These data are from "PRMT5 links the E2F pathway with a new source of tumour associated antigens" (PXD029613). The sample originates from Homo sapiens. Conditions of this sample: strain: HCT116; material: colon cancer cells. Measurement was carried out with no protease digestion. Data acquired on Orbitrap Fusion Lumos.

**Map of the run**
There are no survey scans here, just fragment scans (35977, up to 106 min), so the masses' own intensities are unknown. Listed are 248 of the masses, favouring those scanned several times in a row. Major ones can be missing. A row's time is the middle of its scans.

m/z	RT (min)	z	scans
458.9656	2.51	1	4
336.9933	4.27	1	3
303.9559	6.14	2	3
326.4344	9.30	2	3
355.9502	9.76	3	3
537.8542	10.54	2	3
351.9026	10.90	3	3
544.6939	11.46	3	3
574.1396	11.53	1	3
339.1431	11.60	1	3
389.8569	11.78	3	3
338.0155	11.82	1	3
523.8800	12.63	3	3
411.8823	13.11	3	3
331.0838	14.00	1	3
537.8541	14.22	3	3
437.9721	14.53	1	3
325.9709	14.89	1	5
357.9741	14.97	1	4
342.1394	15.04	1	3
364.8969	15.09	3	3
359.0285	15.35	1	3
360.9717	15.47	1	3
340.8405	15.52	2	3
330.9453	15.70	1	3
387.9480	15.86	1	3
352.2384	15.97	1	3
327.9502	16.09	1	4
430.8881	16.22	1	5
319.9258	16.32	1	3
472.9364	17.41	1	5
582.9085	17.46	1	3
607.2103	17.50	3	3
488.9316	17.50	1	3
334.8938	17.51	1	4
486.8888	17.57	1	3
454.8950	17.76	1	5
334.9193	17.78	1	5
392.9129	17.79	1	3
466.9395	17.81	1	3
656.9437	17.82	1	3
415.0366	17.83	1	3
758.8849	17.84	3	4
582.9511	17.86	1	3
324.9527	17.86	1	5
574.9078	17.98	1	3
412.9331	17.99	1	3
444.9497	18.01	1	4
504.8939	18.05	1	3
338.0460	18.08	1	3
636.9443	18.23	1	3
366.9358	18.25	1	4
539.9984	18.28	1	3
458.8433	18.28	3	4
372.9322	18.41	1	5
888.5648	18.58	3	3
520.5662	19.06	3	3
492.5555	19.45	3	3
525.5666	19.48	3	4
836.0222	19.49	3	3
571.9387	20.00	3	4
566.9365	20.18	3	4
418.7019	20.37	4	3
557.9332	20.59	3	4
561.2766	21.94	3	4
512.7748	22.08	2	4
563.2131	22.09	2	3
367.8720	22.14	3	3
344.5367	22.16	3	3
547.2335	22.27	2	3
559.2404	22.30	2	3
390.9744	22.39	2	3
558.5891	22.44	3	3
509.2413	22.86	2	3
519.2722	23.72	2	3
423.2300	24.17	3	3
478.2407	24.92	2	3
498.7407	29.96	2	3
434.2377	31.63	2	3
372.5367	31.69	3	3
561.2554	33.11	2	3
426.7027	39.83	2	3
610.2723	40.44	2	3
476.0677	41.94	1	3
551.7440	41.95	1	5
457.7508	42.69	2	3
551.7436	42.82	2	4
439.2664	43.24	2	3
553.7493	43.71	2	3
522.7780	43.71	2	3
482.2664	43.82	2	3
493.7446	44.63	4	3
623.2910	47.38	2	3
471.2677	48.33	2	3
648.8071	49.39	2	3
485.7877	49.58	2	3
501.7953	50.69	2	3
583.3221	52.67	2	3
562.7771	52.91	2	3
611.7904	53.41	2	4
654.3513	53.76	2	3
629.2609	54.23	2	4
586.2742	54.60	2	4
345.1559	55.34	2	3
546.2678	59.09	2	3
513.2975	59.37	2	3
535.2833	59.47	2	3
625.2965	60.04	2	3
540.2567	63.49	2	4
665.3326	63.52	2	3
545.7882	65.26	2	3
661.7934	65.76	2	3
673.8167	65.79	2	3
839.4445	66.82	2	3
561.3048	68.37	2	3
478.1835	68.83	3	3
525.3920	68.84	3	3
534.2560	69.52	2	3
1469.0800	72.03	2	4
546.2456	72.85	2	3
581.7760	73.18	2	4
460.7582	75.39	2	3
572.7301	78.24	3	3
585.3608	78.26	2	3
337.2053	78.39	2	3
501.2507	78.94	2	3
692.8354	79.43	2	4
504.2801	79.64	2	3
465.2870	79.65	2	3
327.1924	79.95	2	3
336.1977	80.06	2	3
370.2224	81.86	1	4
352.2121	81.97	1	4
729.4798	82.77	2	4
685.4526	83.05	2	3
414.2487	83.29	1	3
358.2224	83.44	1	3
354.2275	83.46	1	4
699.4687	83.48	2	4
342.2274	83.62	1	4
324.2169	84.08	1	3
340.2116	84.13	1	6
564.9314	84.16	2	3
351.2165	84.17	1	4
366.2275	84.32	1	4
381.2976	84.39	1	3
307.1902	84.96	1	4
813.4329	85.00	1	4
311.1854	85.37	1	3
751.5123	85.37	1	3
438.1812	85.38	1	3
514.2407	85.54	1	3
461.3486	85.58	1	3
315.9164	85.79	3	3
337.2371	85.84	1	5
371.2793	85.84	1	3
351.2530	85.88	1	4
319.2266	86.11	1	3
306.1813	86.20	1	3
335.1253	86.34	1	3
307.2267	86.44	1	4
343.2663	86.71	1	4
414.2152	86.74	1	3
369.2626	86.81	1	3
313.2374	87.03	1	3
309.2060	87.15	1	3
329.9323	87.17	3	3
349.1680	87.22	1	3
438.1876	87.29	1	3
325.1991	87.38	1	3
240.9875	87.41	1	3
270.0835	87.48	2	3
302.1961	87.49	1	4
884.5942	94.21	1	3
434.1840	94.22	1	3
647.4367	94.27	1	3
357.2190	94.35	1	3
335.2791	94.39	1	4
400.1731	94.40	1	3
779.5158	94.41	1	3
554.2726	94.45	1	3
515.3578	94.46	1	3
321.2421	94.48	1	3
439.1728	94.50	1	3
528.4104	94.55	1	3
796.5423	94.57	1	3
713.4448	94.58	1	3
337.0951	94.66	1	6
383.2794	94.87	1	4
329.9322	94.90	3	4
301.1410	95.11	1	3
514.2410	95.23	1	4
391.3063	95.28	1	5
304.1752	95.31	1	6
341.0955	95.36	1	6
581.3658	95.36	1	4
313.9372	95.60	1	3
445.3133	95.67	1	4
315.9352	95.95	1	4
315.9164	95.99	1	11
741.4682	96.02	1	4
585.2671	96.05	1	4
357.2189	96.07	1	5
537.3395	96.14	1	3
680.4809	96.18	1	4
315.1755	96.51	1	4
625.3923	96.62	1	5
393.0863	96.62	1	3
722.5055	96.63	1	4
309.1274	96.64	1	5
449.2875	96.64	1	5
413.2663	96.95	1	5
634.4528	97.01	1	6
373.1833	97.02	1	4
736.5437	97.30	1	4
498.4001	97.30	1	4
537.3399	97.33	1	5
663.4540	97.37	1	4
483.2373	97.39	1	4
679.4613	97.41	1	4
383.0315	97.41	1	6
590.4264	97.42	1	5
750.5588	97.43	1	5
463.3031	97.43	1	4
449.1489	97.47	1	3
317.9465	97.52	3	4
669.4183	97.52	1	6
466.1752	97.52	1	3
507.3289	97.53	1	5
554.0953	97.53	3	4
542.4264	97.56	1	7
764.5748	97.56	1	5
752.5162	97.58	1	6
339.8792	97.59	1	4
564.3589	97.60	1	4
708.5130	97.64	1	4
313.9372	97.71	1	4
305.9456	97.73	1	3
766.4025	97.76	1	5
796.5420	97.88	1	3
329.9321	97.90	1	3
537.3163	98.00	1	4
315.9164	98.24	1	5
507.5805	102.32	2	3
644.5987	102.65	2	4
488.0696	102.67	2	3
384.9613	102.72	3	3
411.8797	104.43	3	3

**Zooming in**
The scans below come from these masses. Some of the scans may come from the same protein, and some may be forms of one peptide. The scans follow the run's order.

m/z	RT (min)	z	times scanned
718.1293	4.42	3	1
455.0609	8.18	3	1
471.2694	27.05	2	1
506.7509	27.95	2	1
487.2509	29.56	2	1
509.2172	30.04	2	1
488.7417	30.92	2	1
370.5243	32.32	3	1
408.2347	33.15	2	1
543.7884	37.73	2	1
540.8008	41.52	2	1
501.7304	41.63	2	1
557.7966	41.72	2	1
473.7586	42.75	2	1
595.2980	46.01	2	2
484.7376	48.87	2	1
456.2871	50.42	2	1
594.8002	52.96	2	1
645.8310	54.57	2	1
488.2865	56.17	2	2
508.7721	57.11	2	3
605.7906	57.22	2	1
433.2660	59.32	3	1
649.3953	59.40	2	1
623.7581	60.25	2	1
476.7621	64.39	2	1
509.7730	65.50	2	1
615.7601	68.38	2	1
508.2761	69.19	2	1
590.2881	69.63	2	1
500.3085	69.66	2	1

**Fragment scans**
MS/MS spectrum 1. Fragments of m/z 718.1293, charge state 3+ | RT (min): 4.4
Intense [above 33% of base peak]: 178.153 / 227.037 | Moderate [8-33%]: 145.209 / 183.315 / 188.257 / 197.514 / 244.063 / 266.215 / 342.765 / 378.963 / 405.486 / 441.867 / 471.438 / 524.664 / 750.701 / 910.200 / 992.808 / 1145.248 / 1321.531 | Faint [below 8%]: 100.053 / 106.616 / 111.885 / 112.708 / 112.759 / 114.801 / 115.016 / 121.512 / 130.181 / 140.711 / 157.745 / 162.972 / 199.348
Peak assignments: none made
Peptide call: no peptide assigned

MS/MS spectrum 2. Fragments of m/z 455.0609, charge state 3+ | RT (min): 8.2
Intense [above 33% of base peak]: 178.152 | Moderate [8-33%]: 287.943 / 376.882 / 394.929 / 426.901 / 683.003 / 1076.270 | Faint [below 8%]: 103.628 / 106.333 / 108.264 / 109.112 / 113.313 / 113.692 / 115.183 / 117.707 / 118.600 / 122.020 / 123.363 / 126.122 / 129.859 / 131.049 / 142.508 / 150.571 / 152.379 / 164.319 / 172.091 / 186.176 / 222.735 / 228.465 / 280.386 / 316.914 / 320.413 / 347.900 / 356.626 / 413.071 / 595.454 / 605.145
Peak assignments: none made
Peptide call: none found

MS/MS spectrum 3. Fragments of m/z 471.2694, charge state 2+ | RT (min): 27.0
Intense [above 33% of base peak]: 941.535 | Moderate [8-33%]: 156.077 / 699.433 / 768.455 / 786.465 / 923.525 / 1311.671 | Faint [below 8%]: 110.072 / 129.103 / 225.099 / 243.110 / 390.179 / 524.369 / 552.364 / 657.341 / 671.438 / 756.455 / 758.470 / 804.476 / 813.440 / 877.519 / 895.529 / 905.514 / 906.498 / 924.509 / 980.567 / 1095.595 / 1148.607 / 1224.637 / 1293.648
Peak assignments: 156.077 (y1 +H), 243.110 (y2 +S), 390.179 (y3 +F), 657.341 (y6 +GPL), 813.440 (y7 +R), 552.364 (b5), 699.433 (b6 +F), 786.465 (b7 +S), 225.099 (y2-H2O), 768.455 (b7-H2O), 524.369 (a5), 671.438 (a6), 758.470 (a7), 941.535 (prec), 110.072 (Imm-H)
Peptide call: KRGPLFSH, probability 0.99

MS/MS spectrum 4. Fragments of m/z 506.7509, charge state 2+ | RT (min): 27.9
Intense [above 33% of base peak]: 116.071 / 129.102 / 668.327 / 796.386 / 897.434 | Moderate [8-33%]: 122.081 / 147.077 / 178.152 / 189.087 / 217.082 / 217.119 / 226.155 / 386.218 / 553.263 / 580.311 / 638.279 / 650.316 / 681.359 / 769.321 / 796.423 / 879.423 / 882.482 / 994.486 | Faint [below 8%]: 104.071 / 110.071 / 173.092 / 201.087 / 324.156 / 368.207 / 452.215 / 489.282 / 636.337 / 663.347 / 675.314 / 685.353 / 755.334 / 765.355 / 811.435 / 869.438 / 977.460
Peak assignments: 116.071 (y1 +P), 217.119 (y2 +T), 796.423 (y7), 217.082 (b2 +SE), 668.327 (b6), 796.386 (b7 +Q), 897.434 (b8 +T), 553.263 (y5-H2O), 650.316 (b6-H2O), 879.423 (b8-H2O), 189.087 (a2), 869.438 (a8), 226.155 (int KP), 324.156 (int PPE), 452.215 (int PPEQ)
Peptide call: SEKPPEQTP, probability 0.98

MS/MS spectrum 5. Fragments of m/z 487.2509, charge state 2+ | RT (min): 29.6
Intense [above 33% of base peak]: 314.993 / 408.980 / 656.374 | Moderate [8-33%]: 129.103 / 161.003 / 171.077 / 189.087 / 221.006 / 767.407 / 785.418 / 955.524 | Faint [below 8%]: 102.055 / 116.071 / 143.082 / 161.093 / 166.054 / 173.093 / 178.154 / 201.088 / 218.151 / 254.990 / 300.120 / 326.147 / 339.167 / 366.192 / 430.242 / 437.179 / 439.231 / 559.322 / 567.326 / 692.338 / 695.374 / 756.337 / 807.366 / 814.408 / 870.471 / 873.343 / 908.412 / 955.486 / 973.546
Peak assignments: 218.151 (y2 +KA), 559.322 (y5 +NNL), 656.374 (y6 +P), 785.418 (y7 +E), 189.087 (b2 +ST), 767.407 (y7-H2O), 171.077 (b2-H2O), 300.120 (b3-H2O), 161.093 (a2), 326.147 (int PNN), 439.231 (int PNNL), 567.326 (int PNNLK), 102.055 (Imm-E)
Peptide call: STEPNNLKA, probability 0.99

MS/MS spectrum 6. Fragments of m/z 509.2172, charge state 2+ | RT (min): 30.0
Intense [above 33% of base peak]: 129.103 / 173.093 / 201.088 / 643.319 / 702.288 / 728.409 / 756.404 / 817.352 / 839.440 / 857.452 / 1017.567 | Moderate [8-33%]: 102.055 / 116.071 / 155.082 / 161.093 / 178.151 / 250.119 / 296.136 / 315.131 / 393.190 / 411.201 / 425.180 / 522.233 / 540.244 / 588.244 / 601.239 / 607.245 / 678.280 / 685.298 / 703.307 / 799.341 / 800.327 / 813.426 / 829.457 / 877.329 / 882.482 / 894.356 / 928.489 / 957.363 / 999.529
Peak assignments: 116.071 (y1 +P), 411.201 (y4 +GHT), 540.244 (y5 +E), 703.307 (y6 +Y), 817.352 (y7 +N), 201.088 (b2 +AE), 315.131 (b3 +N), 607.245 (b5 +YE), 393.190 (y4-H2O), 522.233 (y5-H2O), 685.298 (y6-H2O), 799.341 (y7-H2O), 800.327 (y7-NH3), 173.093 (a2), 296.136 (int GHT), 425.180 (int EGHT), 102.055 (Imm-E)
Peptide call: AENYEGHTP, probability 0.99

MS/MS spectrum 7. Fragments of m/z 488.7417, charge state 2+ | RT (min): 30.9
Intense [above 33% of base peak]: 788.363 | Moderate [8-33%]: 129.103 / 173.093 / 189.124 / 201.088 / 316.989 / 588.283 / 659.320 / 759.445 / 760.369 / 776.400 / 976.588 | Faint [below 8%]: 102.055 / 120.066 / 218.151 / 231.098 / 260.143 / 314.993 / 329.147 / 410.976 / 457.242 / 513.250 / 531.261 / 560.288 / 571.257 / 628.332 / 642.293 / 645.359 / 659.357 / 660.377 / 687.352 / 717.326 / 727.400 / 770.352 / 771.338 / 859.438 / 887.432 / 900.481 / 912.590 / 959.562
Peak assignments: 189.124 (y2 +VA), 645.359 (y6), 776.400 (y7 +M), 201.088 (b2 +AE), 531.261 (b5 +MKA), 659.320 (b6 +Q), 788.363 (b7 +E), 887.432 (b8 +V), 628.332 (y6-NH3), 513.250 (b5-H2O), 642.293 (b6-NH3), 770.352 (b7-H2O), 771.338 (b7-NH3), 173.093 (a2), 760.369 (a7), 859.438 (a8), 260.143 (int MK), 329.147 (int AQE), 457.242 (int KAQE), 102.055 (Imm-E)
Peptide call: AEMKAQEVA, probability 0.99

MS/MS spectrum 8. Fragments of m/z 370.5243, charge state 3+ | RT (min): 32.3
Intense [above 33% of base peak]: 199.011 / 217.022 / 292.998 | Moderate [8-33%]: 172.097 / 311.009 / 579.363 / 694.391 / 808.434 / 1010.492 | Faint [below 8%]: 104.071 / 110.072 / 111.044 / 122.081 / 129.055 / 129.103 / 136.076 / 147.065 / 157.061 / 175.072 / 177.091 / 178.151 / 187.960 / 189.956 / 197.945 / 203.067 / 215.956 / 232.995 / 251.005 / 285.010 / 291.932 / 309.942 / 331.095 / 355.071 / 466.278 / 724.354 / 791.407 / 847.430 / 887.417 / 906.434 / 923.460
Peak assignments: 466.278 (y3 +RKY), 579.363 (y4 +I), 694.391 (y5 +D), 808.434 (y6 +N), 923.460 (y7 +D), 1010.492 (y8 +S), 791.407 (y6-NH3), 906.434 (y7-NH3), 136.076 (Imm-Y)
Peptide call: VSDNDIRKY, probability 0.99

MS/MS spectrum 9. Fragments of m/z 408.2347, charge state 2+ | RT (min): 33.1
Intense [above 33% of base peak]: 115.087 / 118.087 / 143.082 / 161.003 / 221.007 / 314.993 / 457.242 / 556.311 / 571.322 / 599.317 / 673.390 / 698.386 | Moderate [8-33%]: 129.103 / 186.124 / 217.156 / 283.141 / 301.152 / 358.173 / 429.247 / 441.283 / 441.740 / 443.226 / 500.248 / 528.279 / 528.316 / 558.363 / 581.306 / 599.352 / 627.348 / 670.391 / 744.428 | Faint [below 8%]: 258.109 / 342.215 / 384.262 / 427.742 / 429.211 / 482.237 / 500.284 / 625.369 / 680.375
Peak assignments: 118.087 (y1 +V), 217.156 (y2 +V), 558.363 (y6), 673.390 (y7 +D), 744.428 (y8 +A), 143.082 (b2 +AA), 258.109 (b3 +D), 443.226 (b5 +GK), 500.248 (b6 +G), 599.317 (b7 +V), 698.386 (b8 +V), 482.237 (b6-H2O), 581.306 (b7-H2O), 680.375 (b8-H2O), 115.087 (a2), 571.322 (a7), 670.391 (a8), 186.124 (int GK), 301.152 (int DGK), 342.215 (int GKGV), 358.173 (int DGKG), 384.262 (int KGVV)
Peptide call: AADGKGVVV, probability 0.99

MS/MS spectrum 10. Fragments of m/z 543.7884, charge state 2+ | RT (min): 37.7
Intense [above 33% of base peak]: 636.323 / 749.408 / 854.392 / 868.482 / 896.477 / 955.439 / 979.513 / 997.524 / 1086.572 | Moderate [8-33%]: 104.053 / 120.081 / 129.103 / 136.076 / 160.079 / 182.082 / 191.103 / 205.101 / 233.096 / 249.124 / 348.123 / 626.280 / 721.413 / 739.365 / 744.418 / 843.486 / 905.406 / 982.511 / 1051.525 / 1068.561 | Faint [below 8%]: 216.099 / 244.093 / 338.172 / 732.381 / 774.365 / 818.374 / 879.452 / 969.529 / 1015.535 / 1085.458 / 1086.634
Peak assignments: 191.103 (y2 +TA), 338.172 (y3 +F), 744.418 (y6 +RHI), 843.486 (y7 +V), 244.093 (b2 +NE), 636.323 (b5 +VRH), 749.408 (b6 +I), 896.477 (b7 +F), 997.524 (b8 +T), 732.381 (b6-NH3), 879.452 (b7-NH3), 979.513 (b8-H2O), 216.099 (a2), 721.413 (a6), 868.482 (a7), 969.529 (a8), 1086.572 (prec), 249.124 (int FT), 120.081 (Imm-F)
Peptide call: NEVRHIFTA, probability 0.99
Probable co-eluting peptide: MTDIKNDSY, charge 2, m/z 543.74; its peaks: 182.082 (y1), 233.096 (b2), 348.123 (b3), 626.280 (y5), 739.365 (y6), 818.374 (b7), 854.392 (y7), 905.406 (b8), 955.439 (y8)

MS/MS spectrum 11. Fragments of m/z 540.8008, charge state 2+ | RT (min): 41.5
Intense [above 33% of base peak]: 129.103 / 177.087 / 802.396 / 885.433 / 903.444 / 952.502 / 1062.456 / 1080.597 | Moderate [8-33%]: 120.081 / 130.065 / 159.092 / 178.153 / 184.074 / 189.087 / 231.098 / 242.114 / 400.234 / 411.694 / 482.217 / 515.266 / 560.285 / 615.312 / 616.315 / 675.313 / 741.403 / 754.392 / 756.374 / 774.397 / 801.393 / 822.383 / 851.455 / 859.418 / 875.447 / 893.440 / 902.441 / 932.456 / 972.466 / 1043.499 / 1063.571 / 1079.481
Peak assignments: 851.455 (y7), 952.502 (y8 +T), 129.103 (y1-H2O), 1080.597 (prec), 120.081 (Imm-F)
Peptide call: KTDFEVLTK, probability 0.90

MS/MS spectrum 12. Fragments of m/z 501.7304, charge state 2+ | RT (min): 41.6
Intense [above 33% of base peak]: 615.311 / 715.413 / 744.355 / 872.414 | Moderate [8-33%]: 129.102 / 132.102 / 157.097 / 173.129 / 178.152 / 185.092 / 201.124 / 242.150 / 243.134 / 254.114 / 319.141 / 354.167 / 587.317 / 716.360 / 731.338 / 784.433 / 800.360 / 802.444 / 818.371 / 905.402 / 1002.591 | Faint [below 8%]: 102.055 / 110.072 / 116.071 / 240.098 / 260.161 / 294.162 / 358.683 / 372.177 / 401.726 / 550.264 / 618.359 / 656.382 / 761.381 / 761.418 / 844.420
Peak assignments: 319.141 (y2 +HY), 731.338 (y6), 818.371 (y7 +S), 905.402 (y8 +S), 185.092 (b2 +PS), 800.360 (y7-H2O), 254.114 (b3-H2O), 157.097 (a2), 550.264 (int PDSLH), 110.072 (Imm-H)
Peptide call: PSSPDSLHY, probability 0.99

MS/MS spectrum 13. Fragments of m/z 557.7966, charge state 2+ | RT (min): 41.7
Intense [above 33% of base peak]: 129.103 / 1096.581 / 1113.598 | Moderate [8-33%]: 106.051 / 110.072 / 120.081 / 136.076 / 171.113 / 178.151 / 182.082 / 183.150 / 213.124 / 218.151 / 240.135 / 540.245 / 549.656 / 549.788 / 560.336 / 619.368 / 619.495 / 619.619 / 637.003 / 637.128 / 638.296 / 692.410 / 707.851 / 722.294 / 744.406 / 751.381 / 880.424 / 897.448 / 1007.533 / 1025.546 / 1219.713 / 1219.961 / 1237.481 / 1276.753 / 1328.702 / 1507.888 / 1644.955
Peak assignments: 218.151 (y2 +KA), 744.406 (y6), 897.448 (b7), 1025.546 (b8 +K), 638.296 (b5-NH3), 751.381 (b6-NH3), 880.424 (b7-NH3), 1007.533 (b8-H2O), 110.072 (Imm-H), 120.081 (Imm-F)
Peptide call: QELHFIEKA, probability 0.90

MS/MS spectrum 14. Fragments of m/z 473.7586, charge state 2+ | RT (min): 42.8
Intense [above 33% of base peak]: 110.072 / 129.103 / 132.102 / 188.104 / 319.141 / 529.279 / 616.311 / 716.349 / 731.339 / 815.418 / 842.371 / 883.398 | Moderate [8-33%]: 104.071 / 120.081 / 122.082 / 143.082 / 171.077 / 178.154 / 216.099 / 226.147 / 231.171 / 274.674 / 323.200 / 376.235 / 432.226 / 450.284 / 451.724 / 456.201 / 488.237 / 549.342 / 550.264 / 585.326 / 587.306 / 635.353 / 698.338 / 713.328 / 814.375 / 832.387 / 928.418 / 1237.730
Peak assignments: 132.102 (y1 +I), 231.171 (y2 +V), 488.237 (b4), 587.306 (b5 +V), 716.349 (b6 +E), 815.418 (b7 +V), 698.338 (b6-H2O)
Peptide call: TEKEVEVI, probability 0.95

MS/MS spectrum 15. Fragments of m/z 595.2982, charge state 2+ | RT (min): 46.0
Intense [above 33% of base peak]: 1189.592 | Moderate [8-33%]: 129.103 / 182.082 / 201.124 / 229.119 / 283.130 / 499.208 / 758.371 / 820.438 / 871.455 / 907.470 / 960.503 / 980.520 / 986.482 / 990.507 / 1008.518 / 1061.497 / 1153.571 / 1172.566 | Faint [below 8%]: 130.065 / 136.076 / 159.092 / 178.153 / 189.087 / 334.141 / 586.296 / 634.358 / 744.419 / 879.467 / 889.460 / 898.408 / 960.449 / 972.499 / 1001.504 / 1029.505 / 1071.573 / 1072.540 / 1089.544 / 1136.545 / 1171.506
Peak assignments: 182.082 (y1 +Y), 283.130 (y2 +T), 960.449 (y7), 1061.497 (y8 +T), 634.358 (b5), 820.438 (b6 +W), 907.470 (b7 +S), 1008.518 (b8 +T), 889.460 (b7-H2O), 990.507 (b8-H2O), 980.520 (a8), 586.296 (prec-H2O++), 1189.592 (prec), 136.076 (Imm-Y), 159.092 (Imm-W)
Peptide call: KTKEFWSTY, probability 0.98

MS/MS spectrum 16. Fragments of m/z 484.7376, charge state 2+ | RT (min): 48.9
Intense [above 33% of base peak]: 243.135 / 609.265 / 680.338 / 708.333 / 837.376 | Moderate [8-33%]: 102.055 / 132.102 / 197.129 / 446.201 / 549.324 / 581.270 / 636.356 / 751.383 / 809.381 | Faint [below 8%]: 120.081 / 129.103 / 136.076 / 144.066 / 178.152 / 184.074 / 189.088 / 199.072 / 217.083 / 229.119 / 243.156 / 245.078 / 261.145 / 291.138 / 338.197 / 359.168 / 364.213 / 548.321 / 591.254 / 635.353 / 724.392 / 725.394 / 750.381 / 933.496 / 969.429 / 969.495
Peak assignments: 132.102 (y1 +L), 261.145 (y2 +E), 359.168 (b3 +RSD), 446.201 (b4 +S), 609.265 (b5 +Y), 708.333 (b6 +V), 837.376 (b7 +E), 243.135 (y2-H2O), 591.254 (b5-H2O), 581.270 (a5), 680.338 (a6), 809.381 (a7), 229.119 (int VE), 102.055 (Imm-E), 136.076 (Imm-Y)
Peptide call: RSDSYVEL, probability 0.98

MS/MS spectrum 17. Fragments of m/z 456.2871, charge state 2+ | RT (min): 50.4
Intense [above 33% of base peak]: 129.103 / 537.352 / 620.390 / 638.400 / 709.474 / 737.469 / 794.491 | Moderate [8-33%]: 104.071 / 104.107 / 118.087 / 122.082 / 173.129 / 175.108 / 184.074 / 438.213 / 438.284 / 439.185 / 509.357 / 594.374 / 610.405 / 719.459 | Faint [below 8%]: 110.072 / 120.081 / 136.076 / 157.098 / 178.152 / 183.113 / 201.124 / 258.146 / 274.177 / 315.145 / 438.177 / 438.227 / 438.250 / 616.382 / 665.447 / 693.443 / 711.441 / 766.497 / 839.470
Peak assignments: 118.087 (y1 +V), 175.108 (y2 +G), 274.177 (y3 +V), 438.284 (b4), 537.352 (b5 +V), 638.400 (b6 +T), 737.469 (b7 +V), 794.491 (b8 +G), 157.098 (y2-H2O), 620.390 (b6-H2O), 719.459 (b7-H2O), 509.357 (a5), 610.405 (a6), 709.474 (a7), 766.497 (a8), 173.129 (int VT-CO), 183.113 (int VT-H2O), 201.124 (int VT), 258.146 (int TVG)
Peptide call: RAPIVTVGV, probability 0.99

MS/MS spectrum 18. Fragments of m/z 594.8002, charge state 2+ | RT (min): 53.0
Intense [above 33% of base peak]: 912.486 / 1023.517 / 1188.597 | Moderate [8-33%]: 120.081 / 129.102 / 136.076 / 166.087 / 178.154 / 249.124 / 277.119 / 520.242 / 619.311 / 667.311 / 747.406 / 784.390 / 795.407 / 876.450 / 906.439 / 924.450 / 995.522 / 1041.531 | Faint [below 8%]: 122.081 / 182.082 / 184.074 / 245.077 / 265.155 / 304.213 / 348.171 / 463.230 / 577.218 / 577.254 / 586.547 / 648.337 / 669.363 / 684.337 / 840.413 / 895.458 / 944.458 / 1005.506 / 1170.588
Peak assignments: 166.087 (y1 +F), 265.155 (y2 +V), 669.363 (y5 +FKE), 784.390 (y6 +D), 912.486 (y7 +K), 1041.531 (y8 +E), 277.119 (b2 +FE), 520.242 (b4 +KD), 667.311 (b5 +F), 795.407 (b6 +K), 924.450 (b7 +E), 1023.517 (b8 +V), 895.458 (y7-NH3), 906.439 (b7-H2O), 1005.506 (b8-H2O), 249.124 (a2), 995.522 (a8), 1188.597 (prec), 120.081 (Imm-F)
Peptide call: FEKDFKEVF, probability 0.99

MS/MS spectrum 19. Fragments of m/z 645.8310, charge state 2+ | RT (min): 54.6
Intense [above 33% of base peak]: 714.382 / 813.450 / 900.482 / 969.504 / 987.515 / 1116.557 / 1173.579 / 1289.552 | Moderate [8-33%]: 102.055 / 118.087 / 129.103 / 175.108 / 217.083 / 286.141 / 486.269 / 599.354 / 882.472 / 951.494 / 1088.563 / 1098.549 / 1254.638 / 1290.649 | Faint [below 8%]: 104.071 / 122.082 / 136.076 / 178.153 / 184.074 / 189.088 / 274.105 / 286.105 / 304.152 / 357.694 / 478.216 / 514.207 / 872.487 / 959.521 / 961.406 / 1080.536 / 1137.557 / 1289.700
Peak assignments: 118.087 (y1 +V), 175.108 (y2 +G), 304.152 (y3 +E), 478.216 (y5 +SS), 486.269 (b4), 599.354 (b5 +I), 714.382 (b6 +D), 357.694 (b6++), 813.450 (b7 +V), 900.482 (b8 +S), 987.515 (b9 +S), 1116.557 (b10 +E), 1173.579 (b11 +G), 286.141 (y3-H2O), 882.472 (b8-H2O), 969.504 (b9-H2O), 1098.549 (b10-H2O), 872.487 (a8), 959.521 (a9), 1088.563 (a10), 189.088 (int SE-CO), 217.083 (int SE), 274.105 (int SEG), 102.055 (Imm-E)
Peptide call: RLSEIDVSSEGV, probability 0.99

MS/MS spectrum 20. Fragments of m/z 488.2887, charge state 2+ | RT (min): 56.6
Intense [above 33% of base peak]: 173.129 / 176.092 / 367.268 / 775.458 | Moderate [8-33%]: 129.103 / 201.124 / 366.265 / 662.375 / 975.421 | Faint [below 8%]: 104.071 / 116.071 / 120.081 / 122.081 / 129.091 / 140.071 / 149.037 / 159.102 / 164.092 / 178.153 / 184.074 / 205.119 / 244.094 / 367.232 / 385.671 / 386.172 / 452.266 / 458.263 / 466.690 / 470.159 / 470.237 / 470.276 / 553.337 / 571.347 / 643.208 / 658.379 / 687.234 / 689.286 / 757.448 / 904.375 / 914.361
Peak assignments: 205.119 (y2 +SV), 662.375 (y6), 775.458 (y7 +L), 201.124 (b2 +TV), 658.379 (b6), 757.448 (y7-H2O), 173.129 (a2), 458.263 (int LDKT)
Peptide call: TVLDKTLSV, probability 0.85

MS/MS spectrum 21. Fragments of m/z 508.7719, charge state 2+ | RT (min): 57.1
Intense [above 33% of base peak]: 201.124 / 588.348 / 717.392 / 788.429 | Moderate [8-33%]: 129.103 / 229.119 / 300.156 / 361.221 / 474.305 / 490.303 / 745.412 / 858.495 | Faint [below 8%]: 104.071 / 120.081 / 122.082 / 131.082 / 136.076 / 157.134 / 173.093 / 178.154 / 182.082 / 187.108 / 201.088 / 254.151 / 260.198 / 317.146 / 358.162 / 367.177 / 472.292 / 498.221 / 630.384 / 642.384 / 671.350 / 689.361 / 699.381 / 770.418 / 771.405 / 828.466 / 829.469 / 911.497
Peak assignments: 588.348 (y6), 717.392 (y7 +E), 788.429 (y8 +A), 229.119 (b2 +DL), 300.156 (b3 +A), 699.381 (y7-H2O), 770.418 (y8-H2O), 771.405 (y8-NH3), 201.124 (a2), 173.093 (int AE-CO), 201.088 (int AE)
Peptide call: DLAEGRSAVV, probability 0.90

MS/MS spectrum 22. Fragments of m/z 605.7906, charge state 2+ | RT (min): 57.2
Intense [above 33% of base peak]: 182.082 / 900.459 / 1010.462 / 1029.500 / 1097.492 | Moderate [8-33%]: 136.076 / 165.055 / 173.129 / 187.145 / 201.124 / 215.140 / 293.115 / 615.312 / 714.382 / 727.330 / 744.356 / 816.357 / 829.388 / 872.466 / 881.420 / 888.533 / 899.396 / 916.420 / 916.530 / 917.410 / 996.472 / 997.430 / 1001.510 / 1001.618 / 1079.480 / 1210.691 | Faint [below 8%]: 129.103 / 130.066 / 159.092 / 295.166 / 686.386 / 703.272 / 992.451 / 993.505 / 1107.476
Peak assignments: 182.082 (y1 +Y), 881.420 (y6), 1010.462 (y7 +E), 1097.492 (y8 +S), 201.124 (b2 +LS), 615.312 (b5 +EER), 714.382 (b6 +V), 900.459 (b7 +W), 1029.500 (b8 +E), 293.115 (y2-H2O), 992.451 (y7-H2O), 1079.480 (y8-H2O), 173.129 (a2), 686.386 (a6), 872.466 (a7), 1001.510 (a8), 136.076 (Imm-Y), 159.092 (Imm-W)
Peptide call: LSEERVWEY, probability 0.99

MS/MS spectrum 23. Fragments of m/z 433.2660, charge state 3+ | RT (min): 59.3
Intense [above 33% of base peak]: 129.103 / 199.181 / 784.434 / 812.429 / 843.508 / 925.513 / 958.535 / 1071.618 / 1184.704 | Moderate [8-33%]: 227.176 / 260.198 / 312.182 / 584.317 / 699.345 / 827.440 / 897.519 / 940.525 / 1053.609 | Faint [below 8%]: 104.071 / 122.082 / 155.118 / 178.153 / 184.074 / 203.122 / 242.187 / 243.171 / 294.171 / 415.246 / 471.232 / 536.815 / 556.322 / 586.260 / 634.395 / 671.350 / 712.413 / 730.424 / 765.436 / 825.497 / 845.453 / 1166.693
Peak assignments: 260.198 (y2 +KL), 843.508 (y7), 958.535 (y8 +D), 1071.618 (y9 +L), 1184.704 (y10 +L), 227.176 (b2 +IL), 925.513 (b8), 1166.693 (b10 +IK), 242.187 (y2-H2O), 243.171 (y2-NH3), 825.497 (y7-H2O), 940.525 (y8-H2O), 1053.609 (y9-H2O), 199.181 (a2), 897.519 (a8), 471.232 (int ERGQ)
Peptide call: ILLDERGQIKL, probability 0.99

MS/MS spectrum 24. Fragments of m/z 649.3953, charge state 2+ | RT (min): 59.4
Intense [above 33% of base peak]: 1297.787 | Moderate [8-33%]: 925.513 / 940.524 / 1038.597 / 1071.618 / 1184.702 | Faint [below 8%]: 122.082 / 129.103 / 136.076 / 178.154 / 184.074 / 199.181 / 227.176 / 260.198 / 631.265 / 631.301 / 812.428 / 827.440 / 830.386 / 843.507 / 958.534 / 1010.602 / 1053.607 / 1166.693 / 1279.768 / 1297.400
The same neutral mass as scan 23, in a different charge state and at about the same time. The peaks in common include scan 23's b2, b8, b10, y2, y7, y8, y9 and y10.
Peak assignments: 260.198 (y2 +KL), 843.507 (y7), 958.534 (y8 +D), 1071.618 (y9 +L), 1184.702 (y10 +L), 227.176 (b2 +IL), 925.513 (b8), 1038.597 (b9 +I), 1166.693 (b10 +K), 940.524 (y8-H2O), 1053.607 (y9-H2O), 199.181 (a2), 1010.602 (a9), 1297.787 (prec)
Peptide call: ILLDERGQIKL, probability 0.98

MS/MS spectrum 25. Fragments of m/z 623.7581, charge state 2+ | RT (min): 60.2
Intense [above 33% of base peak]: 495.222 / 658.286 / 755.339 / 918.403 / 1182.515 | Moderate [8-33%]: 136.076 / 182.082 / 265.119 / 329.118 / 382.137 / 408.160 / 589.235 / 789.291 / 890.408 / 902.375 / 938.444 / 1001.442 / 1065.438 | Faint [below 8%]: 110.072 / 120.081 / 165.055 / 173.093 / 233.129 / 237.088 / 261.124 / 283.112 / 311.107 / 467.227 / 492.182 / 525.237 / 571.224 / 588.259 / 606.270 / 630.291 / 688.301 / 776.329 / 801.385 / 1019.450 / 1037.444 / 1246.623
Peak assignments: 182.082 (y1 +Y), 329.118 (y2 +M[+15.9949]), 492.182 (y3 +Y), 589.235 (y4 +P), 382.137 (b3 +DEH), 495.222 (b4 +I), 658.286 (b5 +Y), 755.339 (b6 +P), 918.403 (b7 +Y), 1065.438 (b8 +M[+15.9949]), 265.119 (y2-CH4SO), 311.107 (y2-H2O), 525.237 (y4-CH4SO), 571.224 (y4-H2O), 688.301 (y5-CH4SO), 801.385 (y6-CH4SO), 938.444 (y7-CH4SO), 1001.442 (b8-CH4SO), 467.227 (a4), 630.291 (a5), 890.408 (a7), 1037.444 (a8), 233.129 (int YP-CO), 261.124 (int YP), 408.160 (int PYM[+15.9949]), 110.072 (Imm-H), 136.076 (Imm-Y)
Peptide call: DEHIYPYM[+15.9949]Y, probability 0.99

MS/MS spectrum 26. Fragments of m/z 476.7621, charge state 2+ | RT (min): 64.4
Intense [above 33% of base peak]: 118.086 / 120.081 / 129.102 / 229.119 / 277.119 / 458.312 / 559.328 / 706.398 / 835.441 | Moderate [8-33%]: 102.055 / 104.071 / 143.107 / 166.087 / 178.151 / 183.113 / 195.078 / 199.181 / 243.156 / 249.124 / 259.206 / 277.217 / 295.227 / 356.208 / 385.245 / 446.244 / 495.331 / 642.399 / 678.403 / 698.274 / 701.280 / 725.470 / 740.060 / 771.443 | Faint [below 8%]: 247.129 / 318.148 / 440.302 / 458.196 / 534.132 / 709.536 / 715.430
Peak assignments: 118.086 (y1 +V), 247.129 (y2 +E), 446.244 (b4), 559.328 (b5 +I), 706.398 (b6 +F), 835.441 (b7 +E), 229.119 (y2-H2O), 495.331 (b5-CH4SO), 642.399 (b6-CH4SO), 771.443 (b7-CH4SO), 678.403 (a6), 249.124 (int FE-CO), 277.119 (int FE), 318.148 (int M[+15.9949]GL), 102.055 (Imm-E), 120.081 (Imm-F)
Peptide call: KM[+15.9949]GLIFEV, probability 0.98

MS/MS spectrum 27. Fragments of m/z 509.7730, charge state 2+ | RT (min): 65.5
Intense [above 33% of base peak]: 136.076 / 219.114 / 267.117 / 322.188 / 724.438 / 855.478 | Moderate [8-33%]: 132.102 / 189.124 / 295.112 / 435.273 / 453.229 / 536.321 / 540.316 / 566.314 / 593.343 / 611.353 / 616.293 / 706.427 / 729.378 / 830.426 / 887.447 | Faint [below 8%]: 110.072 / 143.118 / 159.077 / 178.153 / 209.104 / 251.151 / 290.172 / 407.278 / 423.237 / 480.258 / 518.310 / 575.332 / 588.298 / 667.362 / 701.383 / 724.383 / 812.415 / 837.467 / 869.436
Peak assignments: 132.102 (y1 +L), 189.124 (y2 +G), 290.172 (y3 +T), 540.316 (y5 +HI), 611.353 (y6 +A), 724.438 (y7 +I), 855.478 (y8 +M), 295.112 (b2 +YM), 616.293 (b5 +IAH), 729.378 (b6 +I), 830.426 (b7 +T), 887.447 (b8 +G), 593.343 (y6-H2O), 706.427 (y7-H2O), 837.467 (y8-H2O), 812.415 (b7-H2O), 869.436 (b8-H2O), 267.117 (a2), 588.298 (a5), 701.383 (a6), 159.077 (int TG), 209.104 (int AH), 251.151 (int HI), 322.188 (int IAH), 423.237 (int AHIT), 435.273 (int IAHI), 453.229 (int MIAH), 110.072 (Imm-H), 136.076 (Imm-Y)
Peptide call: YMIAHITGL, probability 0.99

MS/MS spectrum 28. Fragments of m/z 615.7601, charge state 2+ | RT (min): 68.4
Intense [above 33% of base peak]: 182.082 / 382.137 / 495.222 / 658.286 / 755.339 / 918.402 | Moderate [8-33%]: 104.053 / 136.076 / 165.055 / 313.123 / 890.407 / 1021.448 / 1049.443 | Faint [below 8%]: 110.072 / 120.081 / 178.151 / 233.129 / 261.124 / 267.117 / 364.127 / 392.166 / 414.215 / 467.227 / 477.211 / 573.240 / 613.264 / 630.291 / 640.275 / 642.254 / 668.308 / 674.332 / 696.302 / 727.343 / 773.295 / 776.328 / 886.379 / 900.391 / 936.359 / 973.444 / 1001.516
Compared with scan 25, the neutral mass is about 16.00 Da lighter. Shared peaks include scan 25's b3, b4, b5, b6, b7 and y1. Shifted by that mass: that scan's b8 to 1049.443, y2 to 313.123, y4 to 573.240.
Peak assignments: 182.082 (y1 +Y), 313.123 (y2 +M), 573.240 (y4 +PY), 382.137 (b3 +DEH), 495.222 (b4 +I), 658.286 (b5 +Y), 755.339 (b6 +P), 918.402 (b7 +Y), 1049.443 (b8 +M), 364.127 (b3-H2O), 477.211 (b4-H2O), 640.275 (b5-H2O), 900.391 (b7-H2O), 467.227 (a4), 630.291 (a5), 727.343 (a6), 890.407 (a7), 1021.448 (a8), 233.129 (int YP-CO), 261.124 (int YP), 392.166 (int PYM), 414.215 (int HIY), 104.053 (Imm-M), 110.072 (Imm-H), 136.076 (Imm-Y)
Peptide call: DEHIYPYMY, probability 0.99

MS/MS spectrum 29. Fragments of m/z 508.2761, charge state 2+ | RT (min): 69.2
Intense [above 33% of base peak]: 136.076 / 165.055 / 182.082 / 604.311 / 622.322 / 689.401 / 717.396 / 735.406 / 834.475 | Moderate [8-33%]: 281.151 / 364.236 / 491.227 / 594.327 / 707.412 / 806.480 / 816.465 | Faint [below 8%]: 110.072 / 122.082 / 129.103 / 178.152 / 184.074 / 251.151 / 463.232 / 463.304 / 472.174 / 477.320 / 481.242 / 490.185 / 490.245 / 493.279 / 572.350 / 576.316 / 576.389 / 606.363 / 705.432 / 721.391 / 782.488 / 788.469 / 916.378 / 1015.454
Peak assignments: 182.082 (y1 +Y), 281.151 (y2 +V), 622.322 (b5), 735.406 (b6 +I), 834.475 (b7 +V), 491.227 (b4-H2O), 604.311 (b5-H2O), 717.396 (b6-H2O), 816.465 (b7-H2O), 594.327 (a5), 707.412 (a6), 806.480 (a7), 251.151 (int LH), 364.236 (int LHL), 463.304 (int HLIV), 477.320 (int LHLI), 493.279 (int ELHL), 110.072 (Imm-H), 136.076 (Imm-Y)
Peptide call: EELHLIVY, probability 0.90

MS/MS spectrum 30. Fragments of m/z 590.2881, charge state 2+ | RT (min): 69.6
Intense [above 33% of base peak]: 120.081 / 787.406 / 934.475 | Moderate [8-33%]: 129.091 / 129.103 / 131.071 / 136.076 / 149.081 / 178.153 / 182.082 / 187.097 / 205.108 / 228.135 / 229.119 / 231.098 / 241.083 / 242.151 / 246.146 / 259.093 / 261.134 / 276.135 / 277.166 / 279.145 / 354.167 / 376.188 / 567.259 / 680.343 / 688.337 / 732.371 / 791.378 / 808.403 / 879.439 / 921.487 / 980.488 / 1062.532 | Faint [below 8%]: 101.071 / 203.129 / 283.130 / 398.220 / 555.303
Peak assignments: 182.082 (y1 +Y), 283.130 (y2 +T), 567.259 (y4 +HF), 680.343 (y5 +L), 808.403 (y6 +Q), 921.487 (y7 +L), 259.093 (b2 +EE), 791.378 (y6-NH3), 241.083 (b2-H2O), 354.167 (b3-H2O), 732.371 (b6-H2O), 879.439 (b7-H2O), 980.488 (b8-H2O), 231.098 (a2), 242.151 (int LQ), 398.220 (int LHF), 101.071 (Imm-Q), 120.081 (Imm-F), 136.076 (Imm-Y)
Peptide call: EELQLHFTY, probability 0.99

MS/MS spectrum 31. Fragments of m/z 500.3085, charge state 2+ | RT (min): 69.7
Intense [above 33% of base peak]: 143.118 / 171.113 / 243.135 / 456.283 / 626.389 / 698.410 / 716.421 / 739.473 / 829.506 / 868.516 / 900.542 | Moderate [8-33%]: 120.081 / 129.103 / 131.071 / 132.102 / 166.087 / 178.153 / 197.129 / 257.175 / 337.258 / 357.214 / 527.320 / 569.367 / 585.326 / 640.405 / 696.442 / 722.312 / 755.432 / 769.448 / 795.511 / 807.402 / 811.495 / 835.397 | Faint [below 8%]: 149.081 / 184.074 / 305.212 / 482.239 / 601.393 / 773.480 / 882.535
Peak assignments: 132.102 (y1 +I), 601.393 (y5), 716.421 (y6 +D), 829.506 (y7 +L), 900.542 (y8 +A), 171.113 (b2 +VA), 527.320 (b5 +LDK), 626.389 (b6 +V), 739.473 (b7 +I), 868.516 (b8 +E), 243.135 (y2-H2O), 698.410 (y6-H2O), 811.495 (y7-H2O), 882.535 (y8-H2O), 143.118 (a2), 357.214 (int LDK), 456.283 (int LDKV)
Peptide call: VALDKVIEI, probability 0.99

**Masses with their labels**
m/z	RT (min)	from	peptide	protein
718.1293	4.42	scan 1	unknown	-
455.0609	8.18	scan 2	unknown	-
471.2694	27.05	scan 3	KRGPLFSH	SLC39A6
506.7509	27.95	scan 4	SEKPPEQTP	PRR12
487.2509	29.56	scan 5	STEPNNLKA	RPL28
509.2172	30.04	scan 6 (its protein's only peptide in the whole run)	AENYEGHTP	NFKBIB (rests on one peptide)
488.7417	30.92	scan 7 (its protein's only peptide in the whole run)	AEMKAQEVA	FTSJ3 (rests on one peptide)
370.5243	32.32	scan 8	VSDNDIRKY	VCP
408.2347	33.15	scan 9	AADGKGVVV	RPL28
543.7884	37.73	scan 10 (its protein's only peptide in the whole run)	NEVRHIFTA	EFCAB11 (rests on one peptide)
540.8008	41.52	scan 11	KTDFEVLTK	MAP2K7
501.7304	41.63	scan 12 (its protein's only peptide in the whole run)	PSSPDSLHY	CPNE1 (rests on one peptide)
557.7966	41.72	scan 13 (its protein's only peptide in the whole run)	QELHFIEKA	ATP13A1 (rests on one peptide)
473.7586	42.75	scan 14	TEKEVEVI	TK1
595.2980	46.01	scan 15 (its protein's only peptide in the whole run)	KTKEFWSTY	PRRG1 (rests on one peptide)
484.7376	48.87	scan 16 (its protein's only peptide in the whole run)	RSDSYVEL	NCBP2 (rests on one peptide)
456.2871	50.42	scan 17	RAPIVTVGV	NCAPG
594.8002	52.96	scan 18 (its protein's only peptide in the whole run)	FEKDFKEVF	SP140L (rests on one peptide)
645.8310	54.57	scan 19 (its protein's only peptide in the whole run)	RLSEIDVSSEGV	EFHD2 (rests on one peptide)
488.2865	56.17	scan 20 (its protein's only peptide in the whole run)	TVLDKTLSV	NCAPG2 (rests on one peptide)
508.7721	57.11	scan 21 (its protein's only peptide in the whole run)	DLAEGRSAVV	GNB1L (rests on one peptide)
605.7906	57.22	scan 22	LSEERVWEY	VPS18
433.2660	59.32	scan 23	ILLDERGQIKL	MAP2K7
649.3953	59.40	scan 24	ILLDERGQIKL	MAP2K7
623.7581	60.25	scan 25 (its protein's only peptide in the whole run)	DEHIYPYM[+15.9949]Y	MEN1 (rests on one peptide)
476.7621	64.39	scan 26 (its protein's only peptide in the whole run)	KM[+15.9949]GLIFEV	TMED2 (rests on one peptide)
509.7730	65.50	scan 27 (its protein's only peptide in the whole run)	YMIAHITGL	TYMS (rests on one peptide)
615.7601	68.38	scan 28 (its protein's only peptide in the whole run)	DEHIYPYMY	MEN1 (rests on one peptide)
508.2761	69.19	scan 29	EELHLIVY	CCZ1
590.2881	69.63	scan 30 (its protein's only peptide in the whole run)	EELQLHFTY	DYM (rests on one peptide)
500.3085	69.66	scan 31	VALDKVIEI	CTNNAL1

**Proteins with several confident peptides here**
- Scans 5 and 9: 2 peptides of Large ribosomal subunit protein eL28 (RPL28, P46779). These scans cover residues 26-34 and 54-62 of its 137 residues.
- Scans 11, 23 and 24: 2 peptides of Dual specificity mitogen-activated protein kinase kinase 7 (MAP2K7, O14733). These scans cover residues 249-259 and 326-334 of its 419 residues.